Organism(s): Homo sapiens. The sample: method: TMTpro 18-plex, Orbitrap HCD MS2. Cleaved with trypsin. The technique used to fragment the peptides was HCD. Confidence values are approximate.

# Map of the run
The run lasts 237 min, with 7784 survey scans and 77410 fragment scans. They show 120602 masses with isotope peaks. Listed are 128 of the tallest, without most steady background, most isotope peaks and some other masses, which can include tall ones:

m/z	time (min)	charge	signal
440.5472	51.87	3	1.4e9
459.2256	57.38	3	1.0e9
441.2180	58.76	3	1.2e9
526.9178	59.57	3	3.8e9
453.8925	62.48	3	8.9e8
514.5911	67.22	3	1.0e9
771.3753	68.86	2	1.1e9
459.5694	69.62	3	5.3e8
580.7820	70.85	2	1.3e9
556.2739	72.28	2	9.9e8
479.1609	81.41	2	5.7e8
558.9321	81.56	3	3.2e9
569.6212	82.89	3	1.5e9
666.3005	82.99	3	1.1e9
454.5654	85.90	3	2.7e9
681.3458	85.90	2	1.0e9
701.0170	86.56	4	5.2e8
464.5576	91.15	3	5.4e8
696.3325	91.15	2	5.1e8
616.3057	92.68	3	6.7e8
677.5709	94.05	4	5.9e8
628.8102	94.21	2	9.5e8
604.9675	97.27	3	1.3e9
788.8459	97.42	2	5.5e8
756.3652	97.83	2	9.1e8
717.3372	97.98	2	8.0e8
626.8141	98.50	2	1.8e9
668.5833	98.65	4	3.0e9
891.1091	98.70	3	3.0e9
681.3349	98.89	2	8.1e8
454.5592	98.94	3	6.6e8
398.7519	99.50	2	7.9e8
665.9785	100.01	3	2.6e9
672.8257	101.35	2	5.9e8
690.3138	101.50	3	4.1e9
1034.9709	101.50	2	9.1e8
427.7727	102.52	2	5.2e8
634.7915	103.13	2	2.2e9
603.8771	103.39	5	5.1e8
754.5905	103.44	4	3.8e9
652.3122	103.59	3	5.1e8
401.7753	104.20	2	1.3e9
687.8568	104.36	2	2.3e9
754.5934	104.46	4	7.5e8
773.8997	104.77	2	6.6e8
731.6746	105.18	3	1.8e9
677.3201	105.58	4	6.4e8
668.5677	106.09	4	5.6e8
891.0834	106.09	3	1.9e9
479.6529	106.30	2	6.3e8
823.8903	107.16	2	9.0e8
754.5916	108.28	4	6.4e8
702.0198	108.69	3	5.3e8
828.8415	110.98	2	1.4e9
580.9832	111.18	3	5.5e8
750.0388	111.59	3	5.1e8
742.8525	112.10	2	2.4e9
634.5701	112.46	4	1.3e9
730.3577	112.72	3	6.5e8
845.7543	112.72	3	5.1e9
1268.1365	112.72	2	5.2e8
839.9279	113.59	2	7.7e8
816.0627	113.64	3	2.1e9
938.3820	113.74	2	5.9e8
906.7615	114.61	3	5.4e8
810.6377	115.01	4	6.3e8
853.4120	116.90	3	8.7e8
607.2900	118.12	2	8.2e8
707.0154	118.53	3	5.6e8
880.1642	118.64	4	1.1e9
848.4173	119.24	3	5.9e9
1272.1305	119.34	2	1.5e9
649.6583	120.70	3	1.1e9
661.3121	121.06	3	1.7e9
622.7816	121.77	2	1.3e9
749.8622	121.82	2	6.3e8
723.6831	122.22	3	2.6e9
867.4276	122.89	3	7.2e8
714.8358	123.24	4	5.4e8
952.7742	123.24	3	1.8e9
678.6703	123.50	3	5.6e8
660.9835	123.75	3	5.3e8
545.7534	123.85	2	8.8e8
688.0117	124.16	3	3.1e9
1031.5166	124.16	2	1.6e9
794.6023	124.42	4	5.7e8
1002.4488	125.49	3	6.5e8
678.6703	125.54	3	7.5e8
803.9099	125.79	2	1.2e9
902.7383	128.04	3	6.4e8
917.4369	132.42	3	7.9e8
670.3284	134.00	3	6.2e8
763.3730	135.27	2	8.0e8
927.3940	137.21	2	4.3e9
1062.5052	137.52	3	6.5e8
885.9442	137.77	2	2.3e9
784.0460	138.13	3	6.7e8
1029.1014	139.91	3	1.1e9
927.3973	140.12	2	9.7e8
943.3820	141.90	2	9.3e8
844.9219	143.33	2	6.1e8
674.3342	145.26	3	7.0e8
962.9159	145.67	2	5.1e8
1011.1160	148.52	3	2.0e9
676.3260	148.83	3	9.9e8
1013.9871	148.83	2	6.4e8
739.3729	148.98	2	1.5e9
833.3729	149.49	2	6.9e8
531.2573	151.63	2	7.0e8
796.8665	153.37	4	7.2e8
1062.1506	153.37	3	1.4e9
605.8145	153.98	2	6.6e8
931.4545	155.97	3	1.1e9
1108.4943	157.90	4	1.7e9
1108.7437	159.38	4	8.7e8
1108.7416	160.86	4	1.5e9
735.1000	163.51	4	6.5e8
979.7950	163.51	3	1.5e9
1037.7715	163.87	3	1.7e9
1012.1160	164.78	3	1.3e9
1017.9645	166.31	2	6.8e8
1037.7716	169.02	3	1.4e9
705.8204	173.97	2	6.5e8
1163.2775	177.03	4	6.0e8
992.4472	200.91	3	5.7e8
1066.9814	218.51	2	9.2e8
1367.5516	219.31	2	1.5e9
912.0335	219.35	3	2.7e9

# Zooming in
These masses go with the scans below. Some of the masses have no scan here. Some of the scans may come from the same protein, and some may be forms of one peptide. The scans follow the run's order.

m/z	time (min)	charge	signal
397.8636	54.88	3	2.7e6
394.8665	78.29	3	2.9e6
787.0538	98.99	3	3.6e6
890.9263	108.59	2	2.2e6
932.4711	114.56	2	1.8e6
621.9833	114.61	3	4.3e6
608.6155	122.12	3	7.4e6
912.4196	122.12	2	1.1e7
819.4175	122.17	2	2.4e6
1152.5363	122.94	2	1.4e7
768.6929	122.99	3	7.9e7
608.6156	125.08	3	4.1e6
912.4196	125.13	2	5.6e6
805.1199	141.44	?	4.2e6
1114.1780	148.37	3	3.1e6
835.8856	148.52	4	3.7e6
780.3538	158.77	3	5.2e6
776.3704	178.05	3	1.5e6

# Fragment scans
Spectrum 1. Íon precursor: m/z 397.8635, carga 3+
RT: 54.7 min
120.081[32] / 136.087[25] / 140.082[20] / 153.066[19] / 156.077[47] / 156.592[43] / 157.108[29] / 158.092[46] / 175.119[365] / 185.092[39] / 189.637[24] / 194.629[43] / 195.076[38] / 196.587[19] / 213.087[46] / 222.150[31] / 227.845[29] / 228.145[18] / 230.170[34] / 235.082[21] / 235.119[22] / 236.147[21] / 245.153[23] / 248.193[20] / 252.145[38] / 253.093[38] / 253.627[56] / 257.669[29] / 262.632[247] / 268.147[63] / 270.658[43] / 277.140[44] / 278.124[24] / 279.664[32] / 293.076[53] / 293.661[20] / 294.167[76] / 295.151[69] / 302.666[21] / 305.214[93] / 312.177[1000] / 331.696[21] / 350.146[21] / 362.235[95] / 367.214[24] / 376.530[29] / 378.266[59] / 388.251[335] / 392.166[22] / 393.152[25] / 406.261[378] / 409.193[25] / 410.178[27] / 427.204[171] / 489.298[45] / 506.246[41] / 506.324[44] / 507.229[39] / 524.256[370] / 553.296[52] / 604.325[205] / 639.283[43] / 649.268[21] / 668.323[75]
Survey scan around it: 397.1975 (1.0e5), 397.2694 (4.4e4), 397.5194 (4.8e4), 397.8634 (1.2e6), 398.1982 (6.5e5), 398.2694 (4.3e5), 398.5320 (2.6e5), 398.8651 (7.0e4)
Labelled peaks: y2++ = 156.592, y1-H2O = 157.108, y1-NH3 = 158.092, y1 = 175.119, internal DP-CO = 185.092, internal DP = 213.087, internal DH = 253.093, y4-H2O++ = 253.627, y4++ = 262.632, y2-H2O = 294.167, y2-NH3 = 295.151, tag ion = 305.214, y2 = 312.177, internal PDH = 350.146, precursor-CH4SO+++ = 376.530, a1 = 378.266, b1 = 406.261, y3-H2O = 409.193, y3-NH3 = 410.178, y3 = 427.204, b2-CH4SO = 489.298, y4-H2O = 506.246, y4-NH3 = 507.229, y4 = 524.256, b2 = 553.296, b3-CH4SO = 604.325, y5 = 639.283, b3 = 668.323
Interpretation: [TMTpro]-TM[Oxidation]DPDHR [confident]

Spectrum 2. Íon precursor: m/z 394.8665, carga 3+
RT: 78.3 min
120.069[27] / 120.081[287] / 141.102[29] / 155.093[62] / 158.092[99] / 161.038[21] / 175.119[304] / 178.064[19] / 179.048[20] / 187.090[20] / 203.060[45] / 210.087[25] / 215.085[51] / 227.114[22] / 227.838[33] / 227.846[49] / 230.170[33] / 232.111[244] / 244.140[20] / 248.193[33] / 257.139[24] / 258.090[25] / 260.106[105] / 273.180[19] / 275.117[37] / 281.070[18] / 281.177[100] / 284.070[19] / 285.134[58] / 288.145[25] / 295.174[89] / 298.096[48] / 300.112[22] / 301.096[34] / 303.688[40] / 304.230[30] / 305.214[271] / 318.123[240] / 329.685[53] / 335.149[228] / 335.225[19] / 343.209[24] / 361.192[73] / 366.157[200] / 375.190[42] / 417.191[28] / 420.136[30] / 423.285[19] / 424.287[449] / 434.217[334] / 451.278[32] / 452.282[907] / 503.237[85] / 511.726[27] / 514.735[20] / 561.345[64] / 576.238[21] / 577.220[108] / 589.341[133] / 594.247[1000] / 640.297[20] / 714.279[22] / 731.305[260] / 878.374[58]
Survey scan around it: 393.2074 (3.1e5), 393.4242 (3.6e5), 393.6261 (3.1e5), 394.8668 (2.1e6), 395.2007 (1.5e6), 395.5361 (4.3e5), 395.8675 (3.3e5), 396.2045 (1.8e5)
Labelled peaks: imm F = 120.081, y1-NH3 = 158.092, y1 = 175.119, internal MAG = 260.106, b2++ = 295.174, internal HC[Carbamidomethyl] = 298.096, tag ion = 305.214, y6++ = 366.157, b3++ = 375.190, y4-NH3 = 417.191, internal C[Carbamidomethyl]MAG = 420.136, a1 = 424.287, y4 = 434.217, b1 = 452.282, a2 = 561.345, y5-NH3 = 577.220, b2 = 589.341, y5 = 594.247, y6-NH3 = 714.279, y6 = 731.305
Interpretation: [TMTpro]-FHC[Carbamidomethyl]MAGR [probable]

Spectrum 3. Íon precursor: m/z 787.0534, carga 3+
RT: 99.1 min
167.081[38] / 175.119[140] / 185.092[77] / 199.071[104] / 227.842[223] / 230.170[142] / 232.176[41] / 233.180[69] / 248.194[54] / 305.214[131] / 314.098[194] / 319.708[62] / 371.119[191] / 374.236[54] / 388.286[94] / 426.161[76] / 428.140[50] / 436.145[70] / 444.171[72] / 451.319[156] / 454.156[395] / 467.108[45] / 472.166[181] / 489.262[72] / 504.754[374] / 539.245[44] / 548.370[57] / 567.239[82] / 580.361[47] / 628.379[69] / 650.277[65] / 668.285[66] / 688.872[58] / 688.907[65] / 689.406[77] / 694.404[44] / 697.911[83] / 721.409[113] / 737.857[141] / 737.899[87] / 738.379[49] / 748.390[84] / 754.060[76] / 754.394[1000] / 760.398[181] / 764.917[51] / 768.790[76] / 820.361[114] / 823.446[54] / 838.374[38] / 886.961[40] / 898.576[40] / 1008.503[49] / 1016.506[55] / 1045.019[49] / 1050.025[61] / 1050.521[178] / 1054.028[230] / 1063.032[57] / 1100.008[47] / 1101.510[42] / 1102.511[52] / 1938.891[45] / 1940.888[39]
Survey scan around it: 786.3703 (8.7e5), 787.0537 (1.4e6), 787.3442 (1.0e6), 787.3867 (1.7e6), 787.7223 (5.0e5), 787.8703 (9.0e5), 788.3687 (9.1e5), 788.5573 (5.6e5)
Labelled peaks: tag ion = 305.214, y1 = 451.319, b2-H3PO4 = 489.262, y2 = 580.361, y5++ = 628.379, y3 = 694.404, y7++ = 721.409, precursor-H3PO4+++ = 754.394, b5-H3PO4 = 820.361, y4 = 823.446, y10++ = 886.961
Interpretation: [TMTpro]-S[Phospho]DSEDGEK[TMTpro]ENEK[TMTpro] [probable]

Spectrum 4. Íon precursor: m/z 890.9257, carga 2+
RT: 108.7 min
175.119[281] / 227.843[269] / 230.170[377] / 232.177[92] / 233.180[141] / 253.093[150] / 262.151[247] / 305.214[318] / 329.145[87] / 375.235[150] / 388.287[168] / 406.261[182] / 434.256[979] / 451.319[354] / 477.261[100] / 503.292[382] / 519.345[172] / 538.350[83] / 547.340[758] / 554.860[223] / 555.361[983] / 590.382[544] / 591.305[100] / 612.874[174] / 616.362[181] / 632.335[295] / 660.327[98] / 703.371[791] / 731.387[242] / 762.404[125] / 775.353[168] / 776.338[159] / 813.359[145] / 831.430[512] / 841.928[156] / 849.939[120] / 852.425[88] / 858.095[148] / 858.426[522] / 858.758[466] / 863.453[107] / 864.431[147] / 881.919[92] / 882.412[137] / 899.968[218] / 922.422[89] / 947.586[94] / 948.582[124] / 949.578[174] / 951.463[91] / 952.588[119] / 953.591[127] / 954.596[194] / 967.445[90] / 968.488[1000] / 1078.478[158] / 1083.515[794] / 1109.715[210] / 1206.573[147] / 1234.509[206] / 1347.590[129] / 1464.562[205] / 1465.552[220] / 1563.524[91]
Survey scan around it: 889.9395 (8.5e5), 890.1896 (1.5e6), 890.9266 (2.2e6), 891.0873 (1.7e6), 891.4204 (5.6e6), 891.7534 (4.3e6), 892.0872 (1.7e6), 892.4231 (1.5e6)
Labelled peaks: y1 = 175.119, internal DH = 253.093, y2 = 262.151, tag ion = 305.214, internal QAE = 329.145, y3 = 375.235, a1 = 406.261, b1 = 434.256, y4 = 503.292, a2 = 519.345, b2 = 547.340, y5 = 632.335, y6 = 703.371, b4 = 813.359, y7 = 831.430, precursor-H2O++ = 881.919, precursor-NH3++ = 882.412, y8-NH3 = 951.463, y8 = 968.488, b6 = 1078.478, y9 = 1083.515, y10 = 1234.509, y11 = 1347.590
Interpretation: [TMTpro]-EIC[Trioxidation]DHQAEQLSR [probable]

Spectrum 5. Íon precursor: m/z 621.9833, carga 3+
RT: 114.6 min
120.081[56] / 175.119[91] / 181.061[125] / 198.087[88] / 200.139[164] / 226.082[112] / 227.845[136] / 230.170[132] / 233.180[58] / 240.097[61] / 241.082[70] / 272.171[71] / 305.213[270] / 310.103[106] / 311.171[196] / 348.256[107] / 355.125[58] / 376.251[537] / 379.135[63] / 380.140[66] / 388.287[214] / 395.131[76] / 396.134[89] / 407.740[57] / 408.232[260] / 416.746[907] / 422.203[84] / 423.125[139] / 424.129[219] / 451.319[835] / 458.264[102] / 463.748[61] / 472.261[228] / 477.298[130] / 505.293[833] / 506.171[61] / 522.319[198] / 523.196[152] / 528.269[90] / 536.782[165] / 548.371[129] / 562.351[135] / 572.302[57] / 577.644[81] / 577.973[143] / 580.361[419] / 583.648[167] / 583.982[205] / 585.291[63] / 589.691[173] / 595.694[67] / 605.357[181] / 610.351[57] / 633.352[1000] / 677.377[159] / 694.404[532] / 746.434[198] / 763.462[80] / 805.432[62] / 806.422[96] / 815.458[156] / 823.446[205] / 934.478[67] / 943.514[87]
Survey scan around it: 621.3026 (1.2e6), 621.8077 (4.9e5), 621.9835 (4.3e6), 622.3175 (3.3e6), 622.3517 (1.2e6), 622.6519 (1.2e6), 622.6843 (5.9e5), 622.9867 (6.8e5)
Labelled peaks: tag ion = 305.213, a1 = 348.256, b1 = 376.251, y1 = 451.319, a2 = 477.298, b2 = 505.293, y2-H2O = 562.351, y2 = 580.361, a3 = 605.357, b3 = 633.352, y3-NH3 = 677.377, y3 = 694.404, b4 = 746.434, y4-H2O = 805.432, y4-NH3 = 806.422, b5-H3PO4 = 815.458, y4 = 823.446, y5-NH3 = 934.478, b6-H3PO4 = 943.514
Interpretation: [TMTpro]-AEQLS[Phospho]QENEK[TMTpro] [confident]

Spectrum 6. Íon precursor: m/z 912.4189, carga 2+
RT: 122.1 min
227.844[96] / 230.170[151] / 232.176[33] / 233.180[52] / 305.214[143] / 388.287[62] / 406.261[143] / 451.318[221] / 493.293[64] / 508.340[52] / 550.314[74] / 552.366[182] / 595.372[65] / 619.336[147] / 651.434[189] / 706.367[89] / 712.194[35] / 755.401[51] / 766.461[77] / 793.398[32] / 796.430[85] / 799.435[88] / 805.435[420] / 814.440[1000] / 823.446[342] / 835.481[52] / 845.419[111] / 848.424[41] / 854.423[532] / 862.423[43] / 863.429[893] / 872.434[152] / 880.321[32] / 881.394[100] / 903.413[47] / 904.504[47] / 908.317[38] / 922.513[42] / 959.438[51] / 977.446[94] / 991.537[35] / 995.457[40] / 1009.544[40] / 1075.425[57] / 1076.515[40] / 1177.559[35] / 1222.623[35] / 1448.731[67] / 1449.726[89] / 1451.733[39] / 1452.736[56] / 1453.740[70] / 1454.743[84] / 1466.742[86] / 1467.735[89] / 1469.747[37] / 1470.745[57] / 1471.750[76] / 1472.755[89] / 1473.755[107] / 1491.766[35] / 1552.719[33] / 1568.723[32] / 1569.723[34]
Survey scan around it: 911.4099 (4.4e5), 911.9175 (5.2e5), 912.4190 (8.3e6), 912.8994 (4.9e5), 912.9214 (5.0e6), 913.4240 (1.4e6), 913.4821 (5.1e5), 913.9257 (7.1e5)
Labelled peaks: tag ion = 305.214, b1 = 406.261, y1 = 451.318, b2 = 493.293, b3 = 550.314, y2 = 552.366, b4-H3PO4 = 619.336, y3 = 651.434, b5-H3PO4 = 706.367, y4 = 766.461, b6-H3PO4 = 793.398, y5-H3PO4 = 835.481, precursor-H3PO4++ = 863.429, precursor-H2O++ = 903.413, y6-H3PO4 = 922.513, y7-H3PO4 = 1009.544, b8-H3PO4 = 1075.425
Interpretation: [TMTpro]-TSGS[Phospho]SSS[Phospho]DVTK[TMTpro] [probable]

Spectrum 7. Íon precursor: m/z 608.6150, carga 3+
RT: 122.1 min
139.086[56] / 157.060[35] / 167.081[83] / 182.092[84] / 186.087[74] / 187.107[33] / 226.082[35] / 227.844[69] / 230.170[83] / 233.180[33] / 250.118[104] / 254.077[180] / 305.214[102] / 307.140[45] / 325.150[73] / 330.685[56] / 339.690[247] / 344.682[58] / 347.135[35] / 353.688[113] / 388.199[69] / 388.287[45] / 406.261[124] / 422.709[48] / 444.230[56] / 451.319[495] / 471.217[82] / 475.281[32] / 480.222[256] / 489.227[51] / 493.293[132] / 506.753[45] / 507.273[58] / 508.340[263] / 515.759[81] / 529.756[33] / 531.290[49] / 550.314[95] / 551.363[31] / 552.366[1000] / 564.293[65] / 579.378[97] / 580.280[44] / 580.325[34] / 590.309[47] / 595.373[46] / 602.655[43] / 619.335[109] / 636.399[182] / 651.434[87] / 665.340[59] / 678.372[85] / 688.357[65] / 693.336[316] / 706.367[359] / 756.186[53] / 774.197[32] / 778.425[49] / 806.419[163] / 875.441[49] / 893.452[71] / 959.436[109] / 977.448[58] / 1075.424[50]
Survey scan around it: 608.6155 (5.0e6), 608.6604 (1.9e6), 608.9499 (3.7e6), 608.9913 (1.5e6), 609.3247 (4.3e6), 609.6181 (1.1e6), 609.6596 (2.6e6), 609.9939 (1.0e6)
The same neutral mass as scan 6, in a different charge state and at about the same time. Recurring here: that scan's b1, b2, b3, y1, y2 and y3.
Labelled peaks: tag ion = 305.214, b1 = 406.261, y1 = 451.319, b2-H2O = 475.281, b2 = 493.293, b3 = 550.314, y2 = 552.366, b4-H3PO4 = 619.335, y3 = 651.434, b5-H3PO4 = 706.367, b8-H3PO4 = 1075.424
Interpretation: [TMTpro]-TSGS[Phospho]SSS[Phospho]DVTK[TMTpro] [possible]; alternatively [TMTpro]-TSGS[Phospho]SS[Phospho]SDVTK[TMTpro] [unlikely]; alternatively [TMTpro]-TSGSS[Phospho]SS[Phospho]DVTK[TMTpro] [unlikely]; alternatively [TMTpro]-TSGSS[Phospho]S[Phospho]SDVTK[TMTpro] [unlikely]

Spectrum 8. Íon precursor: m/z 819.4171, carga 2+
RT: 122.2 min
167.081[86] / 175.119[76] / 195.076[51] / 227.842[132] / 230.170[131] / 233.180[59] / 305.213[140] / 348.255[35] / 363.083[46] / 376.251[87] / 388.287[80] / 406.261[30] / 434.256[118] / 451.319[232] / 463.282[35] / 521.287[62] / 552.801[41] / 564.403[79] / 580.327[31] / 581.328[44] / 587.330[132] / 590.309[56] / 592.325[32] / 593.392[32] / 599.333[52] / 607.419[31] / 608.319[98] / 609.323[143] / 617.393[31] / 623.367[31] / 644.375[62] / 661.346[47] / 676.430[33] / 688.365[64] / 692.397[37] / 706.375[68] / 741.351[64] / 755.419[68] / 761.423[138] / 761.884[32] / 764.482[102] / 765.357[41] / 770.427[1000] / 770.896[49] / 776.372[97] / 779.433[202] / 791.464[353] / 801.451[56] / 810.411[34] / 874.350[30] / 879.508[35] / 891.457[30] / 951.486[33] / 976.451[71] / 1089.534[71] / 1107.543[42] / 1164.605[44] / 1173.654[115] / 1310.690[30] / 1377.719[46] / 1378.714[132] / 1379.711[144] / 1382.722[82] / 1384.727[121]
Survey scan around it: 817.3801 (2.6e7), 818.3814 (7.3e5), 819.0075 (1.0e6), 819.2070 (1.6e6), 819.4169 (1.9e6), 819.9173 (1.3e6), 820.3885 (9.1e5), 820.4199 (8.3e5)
Labelled peaks: tag ion = 305.213, a1 = 348.255, b1 = 376.251, y1 = 451.319, b2 = 463.282, y2 = 564.403, b3 = 592.325, b4-H3PO4 = 661.346, y4 = 764.482, precursor-H3PO4++ = 770.427, b5-H3PO4 = 776.372, precursor-H2O++ = 810.411, b5 = 874.350, y5 = 879.508, b7-H3PO4 = 976.451, b8-H3PO4 = 1089.534, y8-H3PO4 = 1164.605
Interpretation: [TMTpro]-ASES[Phospho]DAEIK[TMTpro] [confident]

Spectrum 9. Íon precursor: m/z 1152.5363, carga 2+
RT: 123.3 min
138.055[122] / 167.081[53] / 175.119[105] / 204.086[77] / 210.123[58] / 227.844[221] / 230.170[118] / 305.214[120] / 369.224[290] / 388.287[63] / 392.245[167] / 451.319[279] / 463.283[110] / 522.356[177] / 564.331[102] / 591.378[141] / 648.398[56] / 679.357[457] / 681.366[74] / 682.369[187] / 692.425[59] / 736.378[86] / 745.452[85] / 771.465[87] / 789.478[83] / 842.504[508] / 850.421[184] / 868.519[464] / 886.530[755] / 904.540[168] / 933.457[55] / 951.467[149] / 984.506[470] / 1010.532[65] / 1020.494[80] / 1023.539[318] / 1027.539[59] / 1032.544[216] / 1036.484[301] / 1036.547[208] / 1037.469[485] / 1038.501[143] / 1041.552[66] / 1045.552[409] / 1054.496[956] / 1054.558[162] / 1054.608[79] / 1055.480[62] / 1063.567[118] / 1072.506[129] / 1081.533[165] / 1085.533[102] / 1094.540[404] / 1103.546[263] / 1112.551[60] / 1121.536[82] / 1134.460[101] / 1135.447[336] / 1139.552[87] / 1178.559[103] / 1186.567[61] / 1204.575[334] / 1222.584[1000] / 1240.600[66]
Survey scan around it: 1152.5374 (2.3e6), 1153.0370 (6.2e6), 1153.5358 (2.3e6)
Labelled peaks: tag ion = 305.214, b1 = 392.245, y1 = 451.319, b2 = 463.283, y2 = 522.356, b3 = 564.331, y3-H3PO4 = 591.378, b4 = 679.357, y4-H3PO4 = 692.425, b5 = 736.378, y5-H3PO4 = 789.478, b6 = 850.421, y6-H3PO4 = 886.530, b7-H2O = 933.457, b7 = 951.467, y6 = 984.506, b8-H2O = 1020.494, b8 = 1038.501, precursor-H3PO4++ = 1103.546, b9-H2O = 1121.536, b9 = 1139.552, b10-H3PO4 = 1222.584
Interpretation: [TMTpro]-SATDGNTSTT[Phospho]PPTS[Phospho]AK[TMTpro] [probable]

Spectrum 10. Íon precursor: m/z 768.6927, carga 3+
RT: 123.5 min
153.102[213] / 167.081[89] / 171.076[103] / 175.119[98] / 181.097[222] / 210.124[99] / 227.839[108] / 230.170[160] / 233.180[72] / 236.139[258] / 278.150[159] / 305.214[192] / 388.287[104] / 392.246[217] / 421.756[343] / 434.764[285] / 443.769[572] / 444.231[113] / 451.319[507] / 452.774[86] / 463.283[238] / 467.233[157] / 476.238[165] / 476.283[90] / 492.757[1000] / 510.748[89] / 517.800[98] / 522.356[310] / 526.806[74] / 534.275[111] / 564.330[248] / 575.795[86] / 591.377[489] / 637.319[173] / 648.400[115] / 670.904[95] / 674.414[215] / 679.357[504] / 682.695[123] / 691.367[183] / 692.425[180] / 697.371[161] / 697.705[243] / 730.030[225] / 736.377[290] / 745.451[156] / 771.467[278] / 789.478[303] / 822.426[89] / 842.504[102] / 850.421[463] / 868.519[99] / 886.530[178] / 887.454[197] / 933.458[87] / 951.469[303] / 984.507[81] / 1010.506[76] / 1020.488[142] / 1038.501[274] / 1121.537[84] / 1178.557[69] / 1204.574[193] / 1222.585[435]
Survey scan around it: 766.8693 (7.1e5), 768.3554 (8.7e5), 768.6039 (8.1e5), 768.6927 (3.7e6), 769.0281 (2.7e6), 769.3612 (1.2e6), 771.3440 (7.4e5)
Same neutral mass as scan 9, at another charge and at about the same time. Recurring here: scan 9's b4, b5, b6, b7, b8, y1, y2 and y6.
Labelled peaks: tag ion = 305.214, b1 = 392.246, y6-H3PO4++ = 443.769, y5++ = 444.231, y1 = 451.319, b2 = 463.283, y6++ = 492.757, y2 = 522.356, y7-H3PO4++ = 534.275, b3 = 564.330, y3-H3PO4 = 591.377, b4 = 679.357, y4-H3PO4 = 692.425, b5 = 736.377, y5-H3PO4 = 789.478, a6 = 822.426, b6 = 850.421, y6-H3PO4 = 886.530, y5 = 887.454, b7-H2O = 933.458, b7 = 951.469, y6 = 984.507, a8 = 1010.506, b8-H2O = 1020.488, b8 = 1038.501, b9-H2O = 1121.537, b10-H3PO4 = 1222.585
Interpretation: [TMTpro]-SATDGNTSTT[Phospho]PPTS[Phospho]AK[TMTpro] [likely]; alternatively [TMTpro]-SATDGNTS[Phospho]TTPPTS[Phospho]AK[TMTpro] [unlikely]; alternatively [TMTpro]-SATDGNTST[Phospho]TPPTS[Phospho]AK[TMTpro] [unlikely]

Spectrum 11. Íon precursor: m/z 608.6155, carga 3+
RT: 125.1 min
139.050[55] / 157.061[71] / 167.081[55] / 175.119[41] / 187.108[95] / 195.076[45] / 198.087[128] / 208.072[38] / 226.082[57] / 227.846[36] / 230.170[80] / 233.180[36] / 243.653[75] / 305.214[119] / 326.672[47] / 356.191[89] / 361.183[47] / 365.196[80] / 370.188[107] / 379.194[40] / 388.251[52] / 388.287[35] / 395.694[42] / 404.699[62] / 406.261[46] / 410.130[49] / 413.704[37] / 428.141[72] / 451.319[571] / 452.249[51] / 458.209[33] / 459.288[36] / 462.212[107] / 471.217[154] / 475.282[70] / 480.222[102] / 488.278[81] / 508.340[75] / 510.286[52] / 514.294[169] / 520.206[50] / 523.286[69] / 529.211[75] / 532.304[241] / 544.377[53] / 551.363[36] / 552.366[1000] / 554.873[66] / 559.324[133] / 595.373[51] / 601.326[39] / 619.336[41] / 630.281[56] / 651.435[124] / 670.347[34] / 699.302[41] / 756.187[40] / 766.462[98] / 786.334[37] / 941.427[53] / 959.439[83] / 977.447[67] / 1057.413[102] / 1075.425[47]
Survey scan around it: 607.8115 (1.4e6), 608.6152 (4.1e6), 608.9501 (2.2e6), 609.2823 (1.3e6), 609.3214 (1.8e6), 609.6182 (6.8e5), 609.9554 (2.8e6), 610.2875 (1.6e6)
Same neutral mass as scan 6, in a different charge state, but 3 min later. A modification may sit on another residue here, which would move the fragments between the two sites. Recurring here: that scan's b1, y1, y2, y3 and y4.
Labelled peaks: tag ion = 305.214, b1 = 406.261, y1 = 451.319, b2-H3PO4 = 475.282, b3-H3PO4 = 532.304, y2 = 552.366, b4-H3PO4 = 619.336, b3 = 630.281, y3 = 651.435, b4-H2O = 699.302, y4 = 766.462, b5-H3PO4 = 786.334, b8-H3PO4 = 1075.425
Interpretation: [TMTpro]-TS[Phospho]GSS[Phospho]SSDVTK[TMTpro] [possible]; alternatively [TMTpro]-TS[Phospho]GSSS[Phospho]SDVTK[TMTpro] [unlikely]; alternatively [TMTpro]-TS[Phospho]GSSSS[Phospho]DVTK[TMTpro] [unlikely]; alternatively [TMTpro]-TS[Phospho]GS[Phospho]SSSDVTK[TMTpro] [unlikely]

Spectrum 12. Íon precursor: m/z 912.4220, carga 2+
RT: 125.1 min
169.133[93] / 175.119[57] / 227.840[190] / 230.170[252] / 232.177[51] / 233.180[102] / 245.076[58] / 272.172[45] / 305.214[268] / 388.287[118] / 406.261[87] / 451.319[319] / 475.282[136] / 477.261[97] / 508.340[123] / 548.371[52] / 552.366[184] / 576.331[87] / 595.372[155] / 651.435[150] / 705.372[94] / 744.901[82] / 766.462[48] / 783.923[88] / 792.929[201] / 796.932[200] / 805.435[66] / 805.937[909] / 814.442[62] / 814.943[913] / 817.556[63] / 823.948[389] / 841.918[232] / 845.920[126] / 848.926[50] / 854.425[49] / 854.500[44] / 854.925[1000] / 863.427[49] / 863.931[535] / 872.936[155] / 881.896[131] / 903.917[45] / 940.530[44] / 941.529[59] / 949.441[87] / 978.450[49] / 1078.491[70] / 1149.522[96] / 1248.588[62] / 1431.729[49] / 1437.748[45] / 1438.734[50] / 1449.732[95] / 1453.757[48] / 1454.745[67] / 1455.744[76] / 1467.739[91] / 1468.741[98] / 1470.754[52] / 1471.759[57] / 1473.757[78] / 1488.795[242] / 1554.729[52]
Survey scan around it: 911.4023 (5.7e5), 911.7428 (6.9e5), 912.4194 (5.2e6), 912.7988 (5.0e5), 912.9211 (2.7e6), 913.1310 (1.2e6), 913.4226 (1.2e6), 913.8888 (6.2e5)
Labelled peaks: tag ion = 305.214, b1 = 406.261, y1 = 451.319, b2-H3PO4 = 475.282, y2 = 552.366, y3 = 651.435, y4 = 766.462, precursor-H3PO4++ = 863.427, y6 = 940.530
Interpretation: [TMTpro]-TS[Phospho]GSS[Phospho]SSDVTK[TMTpro] [possible]; alternatively [TMTpro]-TS[Phospho]GS[Phospho]SSSDVTK[TMTpro] [unlikely]; alternatively [TMTpro]-TSGS[Phospho]S[Phospho]SSDVTK[TMTpro] [unlikely]

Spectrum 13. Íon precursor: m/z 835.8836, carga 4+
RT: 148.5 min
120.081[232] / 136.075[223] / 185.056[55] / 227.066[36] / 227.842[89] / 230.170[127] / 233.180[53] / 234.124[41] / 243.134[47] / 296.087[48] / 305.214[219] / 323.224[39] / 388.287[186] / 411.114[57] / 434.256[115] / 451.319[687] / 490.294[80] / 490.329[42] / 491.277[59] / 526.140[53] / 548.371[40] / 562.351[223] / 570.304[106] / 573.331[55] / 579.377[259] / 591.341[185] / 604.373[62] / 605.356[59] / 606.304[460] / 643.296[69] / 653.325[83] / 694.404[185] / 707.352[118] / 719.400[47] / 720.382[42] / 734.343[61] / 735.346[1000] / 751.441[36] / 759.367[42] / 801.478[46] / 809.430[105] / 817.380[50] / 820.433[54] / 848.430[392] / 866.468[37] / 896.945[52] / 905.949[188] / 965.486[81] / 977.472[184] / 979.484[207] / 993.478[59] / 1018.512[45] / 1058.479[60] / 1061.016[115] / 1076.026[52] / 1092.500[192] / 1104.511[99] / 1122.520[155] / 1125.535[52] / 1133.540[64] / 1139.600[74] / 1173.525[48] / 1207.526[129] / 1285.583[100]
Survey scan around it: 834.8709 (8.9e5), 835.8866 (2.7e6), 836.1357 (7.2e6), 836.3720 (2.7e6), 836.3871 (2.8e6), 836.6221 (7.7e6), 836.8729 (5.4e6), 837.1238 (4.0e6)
Labelled peaks: imm F = 120.081, imm Y = 136.075, internal EL = 243.134, tag ion = 305.214, b1 = 434.256, y1 = 451.319, internal GK[TMTpro] = 490.329, b2 = 491.277, y2-NH3 = 562.351, y2 = 579.377, internal GK[TMTpro]N = 604.373, internal N[Deamidated]GK[TMTpro] = 605.356, b3 = 606.304, y3 = 694.404, a4 = 707.352, internal N[Deamidated]GK[TMTpro]N = 719.400, internal DN[Deamidated]GK[TMTpro] = 720.382, b4 = 735.346, internal GK[TMTpro]NF = 751.441, y4 = 809.430, a5 = 820.433, b5 = 848.430, b11-H2O++ = 896.945, b11++ = 905.949, b6 = 977.472, b12++ = 979.484, y6-H2O = 993.478, b7 = 1092.500, y7-H2O = 1122.520, y14-H2O++ = 1173.525, b8 = 1207.526
Interpretation: [TMTpro]-EGDELEDN[Deamidated]GK[TMTpro]NFY[Phospho]ESDDDQK[TMTpro] [possible]; alternatively [TMTpro]-EGDELEDNGK[TMTpro]NFYES[Phospho]DDDQK[TMTpro] isolated at M+1 [unlikely]

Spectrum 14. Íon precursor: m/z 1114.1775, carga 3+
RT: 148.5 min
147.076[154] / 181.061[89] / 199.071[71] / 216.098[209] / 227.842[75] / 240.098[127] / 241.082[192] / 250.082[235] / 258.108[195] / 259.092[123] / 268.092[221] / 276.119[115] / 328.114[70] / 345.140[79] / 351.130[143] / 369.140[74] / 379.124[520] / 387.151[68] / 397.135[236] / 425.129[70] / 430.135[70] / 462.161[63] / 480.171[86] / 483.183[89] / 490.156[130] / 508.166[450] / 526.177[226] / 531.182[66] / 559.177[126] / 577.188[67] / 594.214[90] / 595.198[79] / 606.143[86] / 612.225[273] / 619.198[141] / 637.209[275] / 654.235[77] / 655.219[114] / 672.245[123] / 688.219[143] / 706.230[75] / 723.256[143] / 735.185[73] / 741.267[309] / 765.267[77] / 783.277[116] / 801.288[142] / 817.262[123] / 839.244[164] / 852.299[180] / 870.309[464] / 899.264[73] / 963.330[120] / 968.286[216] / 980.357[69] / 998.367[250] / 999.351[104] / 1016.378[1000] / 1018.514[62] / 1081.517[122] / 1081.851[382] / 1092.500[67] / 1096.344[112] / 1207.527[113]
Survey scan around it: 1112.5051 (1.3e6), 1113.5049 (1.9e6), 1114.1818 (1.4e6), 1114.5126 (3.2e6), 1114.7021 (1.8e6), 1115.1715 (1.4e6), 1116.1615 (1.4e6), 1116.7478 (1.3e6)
Labelled peaks: precursor-H3PO4+++ = 1081.517, precursor-H3PO4+++ 13C = 1081.851, b7 = 1092.500, b8 = 1207.527
Interpretation: [TMTpro]-EGDELEDN[Deamidated]GK[TMTpro]NFY[Phospho]ESDDDQK[TMTpro] [possible]; alternatively [TMTpro]-DMGY[Phospho]HVSMMADSTSRWAEALREISGR [unlikely]

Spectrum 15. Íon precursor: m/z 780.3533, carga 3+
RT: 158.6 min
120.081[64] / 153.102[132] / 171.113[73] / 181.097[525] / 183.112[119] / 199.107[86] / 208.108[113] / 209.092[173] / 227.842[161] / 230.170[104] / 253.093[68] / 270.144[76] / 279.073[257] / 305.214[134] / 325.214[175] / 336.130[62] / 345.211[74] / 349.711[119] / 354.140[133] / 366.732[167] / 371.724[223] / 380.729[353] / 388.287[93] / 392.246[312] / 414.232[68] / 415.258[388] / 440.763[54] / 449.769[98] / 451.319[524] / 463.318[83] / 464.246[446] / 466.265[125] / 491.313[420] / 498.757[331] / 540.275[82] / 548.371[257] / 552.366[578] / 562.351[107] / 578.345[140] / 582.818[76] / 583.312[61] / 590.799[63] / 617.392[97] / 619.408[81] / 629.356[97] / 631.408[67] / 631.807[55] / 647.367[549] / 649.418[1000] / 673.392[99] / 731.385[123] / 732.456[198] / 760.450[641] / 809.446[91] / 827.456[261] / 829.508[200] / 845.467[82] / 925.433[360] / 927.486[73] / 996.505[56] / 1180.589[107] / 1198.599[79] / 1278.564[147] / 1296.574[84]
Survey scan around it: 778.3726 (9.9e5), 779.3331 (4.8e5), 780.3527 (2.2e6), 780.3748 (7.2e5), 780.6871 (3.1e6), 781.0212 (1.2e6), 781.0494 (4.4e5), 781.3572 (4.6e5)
Labelled peaks: internal PT-CO = 171.113, internal PT-H2O = 181.097, internal PT = 199.107, internal PT[Phospho] = 279.073, tag ion = 305.214, y3++ = 325.214, y4-H3PO4++ = 366.732, b1 = 392.246, y5-H3PO4++ = 415.258, y1 = 451.319, a2 = 463.318, y5++ = 464.246, b2 = 491.313, y2 = 552.366, b3 = 578.345, y3-H2O = 631.408, b4-H3PO4 = 647.367, y3 = 649.418, y4-H3PO4 = 732.456, y5-H3PO4 = 829.508, b6-H3PO4 = 845.467, b6-H2O = 925.433, y5 = 927.486
Interpretation: [TMTpro]-SVSS[Phospho]PTS[Phospho]SNTPT[Phospho]PTK[TMTpro] [unlikely]; alternatively [TMTpro]-SVSS[Phospho]PTSS[Phospho]NTPT[Phospho]PTK[TMTpro] [unlikely]; alternatively [TMTpro]-SVSS[Phospho]PTSSNT[Phospho]PT[Phospho]PTK[TMTpro] [unlikely]; alternatively [TMTpro]-SVSS[Phospho]PT[Phospho]SSNTPT[Phospho]PTK[TMTpro] [unlikely]

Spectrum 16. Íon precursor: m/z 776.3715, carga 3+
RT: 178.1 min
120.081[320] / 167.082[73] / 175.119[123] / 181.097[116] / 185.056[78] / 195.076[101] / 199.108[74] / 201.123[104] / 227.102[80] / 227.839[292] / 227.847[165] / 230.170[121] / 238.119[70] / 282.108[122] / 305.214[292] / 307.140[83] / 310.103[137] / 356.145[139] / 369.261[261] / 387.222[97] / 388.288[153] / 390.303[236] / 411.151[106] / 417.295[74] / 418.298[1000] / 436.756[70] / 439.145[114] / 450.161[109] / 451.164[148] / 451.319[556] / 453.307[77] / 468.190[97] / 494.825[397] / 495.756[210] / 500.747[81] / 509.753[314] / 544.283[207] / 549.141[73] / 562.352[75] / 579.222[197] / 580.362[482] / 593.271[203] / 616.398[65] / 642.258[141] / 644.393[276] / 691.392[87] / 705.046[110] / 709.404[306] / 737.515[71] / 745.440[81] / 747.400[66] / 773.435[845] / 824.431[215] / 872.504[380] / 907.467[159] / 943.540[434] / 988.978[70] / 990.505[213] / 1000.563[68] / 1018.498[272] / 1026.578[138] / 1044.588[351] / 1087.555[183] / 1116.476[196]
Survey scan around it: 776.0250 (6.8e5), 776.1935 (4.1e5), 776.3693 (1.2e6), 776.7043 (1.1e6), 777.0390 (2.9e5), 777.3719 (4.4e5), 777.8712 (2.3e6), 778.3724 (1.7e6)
Labelled peaks: internal TP-H2O = 181.097, internal TP = 199.108, internal PE = 227.102, tag ion = 305.214, internal PEE = 356.145, a1 = 390.303, b1 = 418.298, y1 = 451.319, y2-H2O = 562.352, y2 = 580.362, y7-H3PO4++ = 593.271, a3 = 616.398, y7++ = 642.258, b3 = 644.393, y3-H2O = 691.392, y3 = 709.404, a4 = 745.440, b4 = 773.435, y4 = 824.431, b5 = 872.504, y5-H3PO4 = 907.467, b6 = 943.540, b7-H2O = 1026.578, b7 = 1044.588
Interpretation: [TMTpro]-LPEEVATPT[Phospho]T[Phospho]DEEK[TMTpro] [confident]

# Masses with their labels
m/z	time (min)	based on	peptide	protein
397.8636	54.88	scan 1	[TMTpro]-TM[Oxidation]DPDHR	AP3B1
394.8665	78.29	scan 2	[TMTpro]-FHC[Carbamidomethyl]MAGR	POLR1A
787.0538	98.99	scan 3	[TMTpro]-S[Phospho]DSEDGEK[TMTpro]ENEK[TMTpro]	AP3B1
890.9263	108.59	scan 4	[TMTpro]-EIC[Trioxidation]DHQAEQLSR	SPECC1
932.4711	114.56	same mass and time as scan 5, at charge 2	[TMTpro]-AEQLS[Phospho]QENEK[TMTpro]	SPECC1
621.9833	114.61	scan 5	[TMTpro]-AEQLS[Phospho]QENEK[TMTpro]	SPECC1
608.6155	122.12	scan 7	[TMTpro]-TSGS[Phospho]SSS[Phospho]DVTK[TMTpro] (site uncertain)	SPECC1
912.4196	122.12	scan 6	[TMTpro]-TSGS[Phospho]SSS[Phospho]DVTK[TMTpro]	SPECC1
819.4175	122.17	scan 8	[TMTpro]-ASES[Phospho]DAEIK[TMTpro]	SPECC1
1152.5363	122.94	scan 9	[TMTpro]-SATDGNTSTT[Phospho]PPTS[Phospho]AK[TMTpro]	CUL4B
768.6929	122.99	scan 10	[TMTpro]-SATDGNTSTT[Phospho]PPTS[Phospho]AK[TMTpro] (site uncertain)	CUL4B
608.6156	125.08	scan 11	[TMTpro]-TS[Phospho]GSS[Phospho]SSDVTK[TMTpro] (site uncertain)	SPECC1
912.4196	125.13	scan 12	[TMTpro]-TS[Phospho]GSS[Phospho]SSDVTK[TMTpro] (only a guess)	SPECC1, if the peptide is right
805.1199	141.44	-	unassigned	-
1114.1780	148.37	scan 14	[TMTpro]-EGDELEDN[Deamidated]GK[TMTpro]NFY[Phospho]ESDDDQK[TMTpro] (uncertain)	AP3B1, if the peptide is right
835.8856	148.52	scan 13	[TMTpro]-EGDELEDN[Deamidated]GK[TMTpro]NFY[Phospho]ESDDDQK[TMTpro] (modification uncertain)	AP3B1
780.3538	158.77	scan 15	[TMTpro]-SVSS[Phospho]PTS[Phospho]SNTPT[Phospho]PTK[TMTpro] (site uncertain)	SPECC1
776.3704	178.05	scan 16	[TMTpro]-LPEEVATPT[Phospho]T[Phospho]DEEK[TMTpro]	POLR1A

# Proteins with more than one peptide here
- Scans 1, 3 and 13: 3 peptides of AP-3 complex subunit beta-1 (AP3B1, O00203). These scans cover residues 262-281, 292-298 and 750-761 of its 1094 residues. Scan 14 may belong here too.
- Scans 2 and 16: 2 peptides of DNA-directed RNA polymerase I subunit RPA1 (POLR1A, O95602). These scans cover residues 351-364 and 966-972 of its 1720 residues.
- Scans 4, 5, 6, 7, 8, 11 and 15: 5 peptides of Cytospin-B (SPECC1, Q5M775). These scans cover residues 131-145, 311-321, 433-442, 631-642 and 651-659 of its 1068 residues. Scan 12 may belong here too.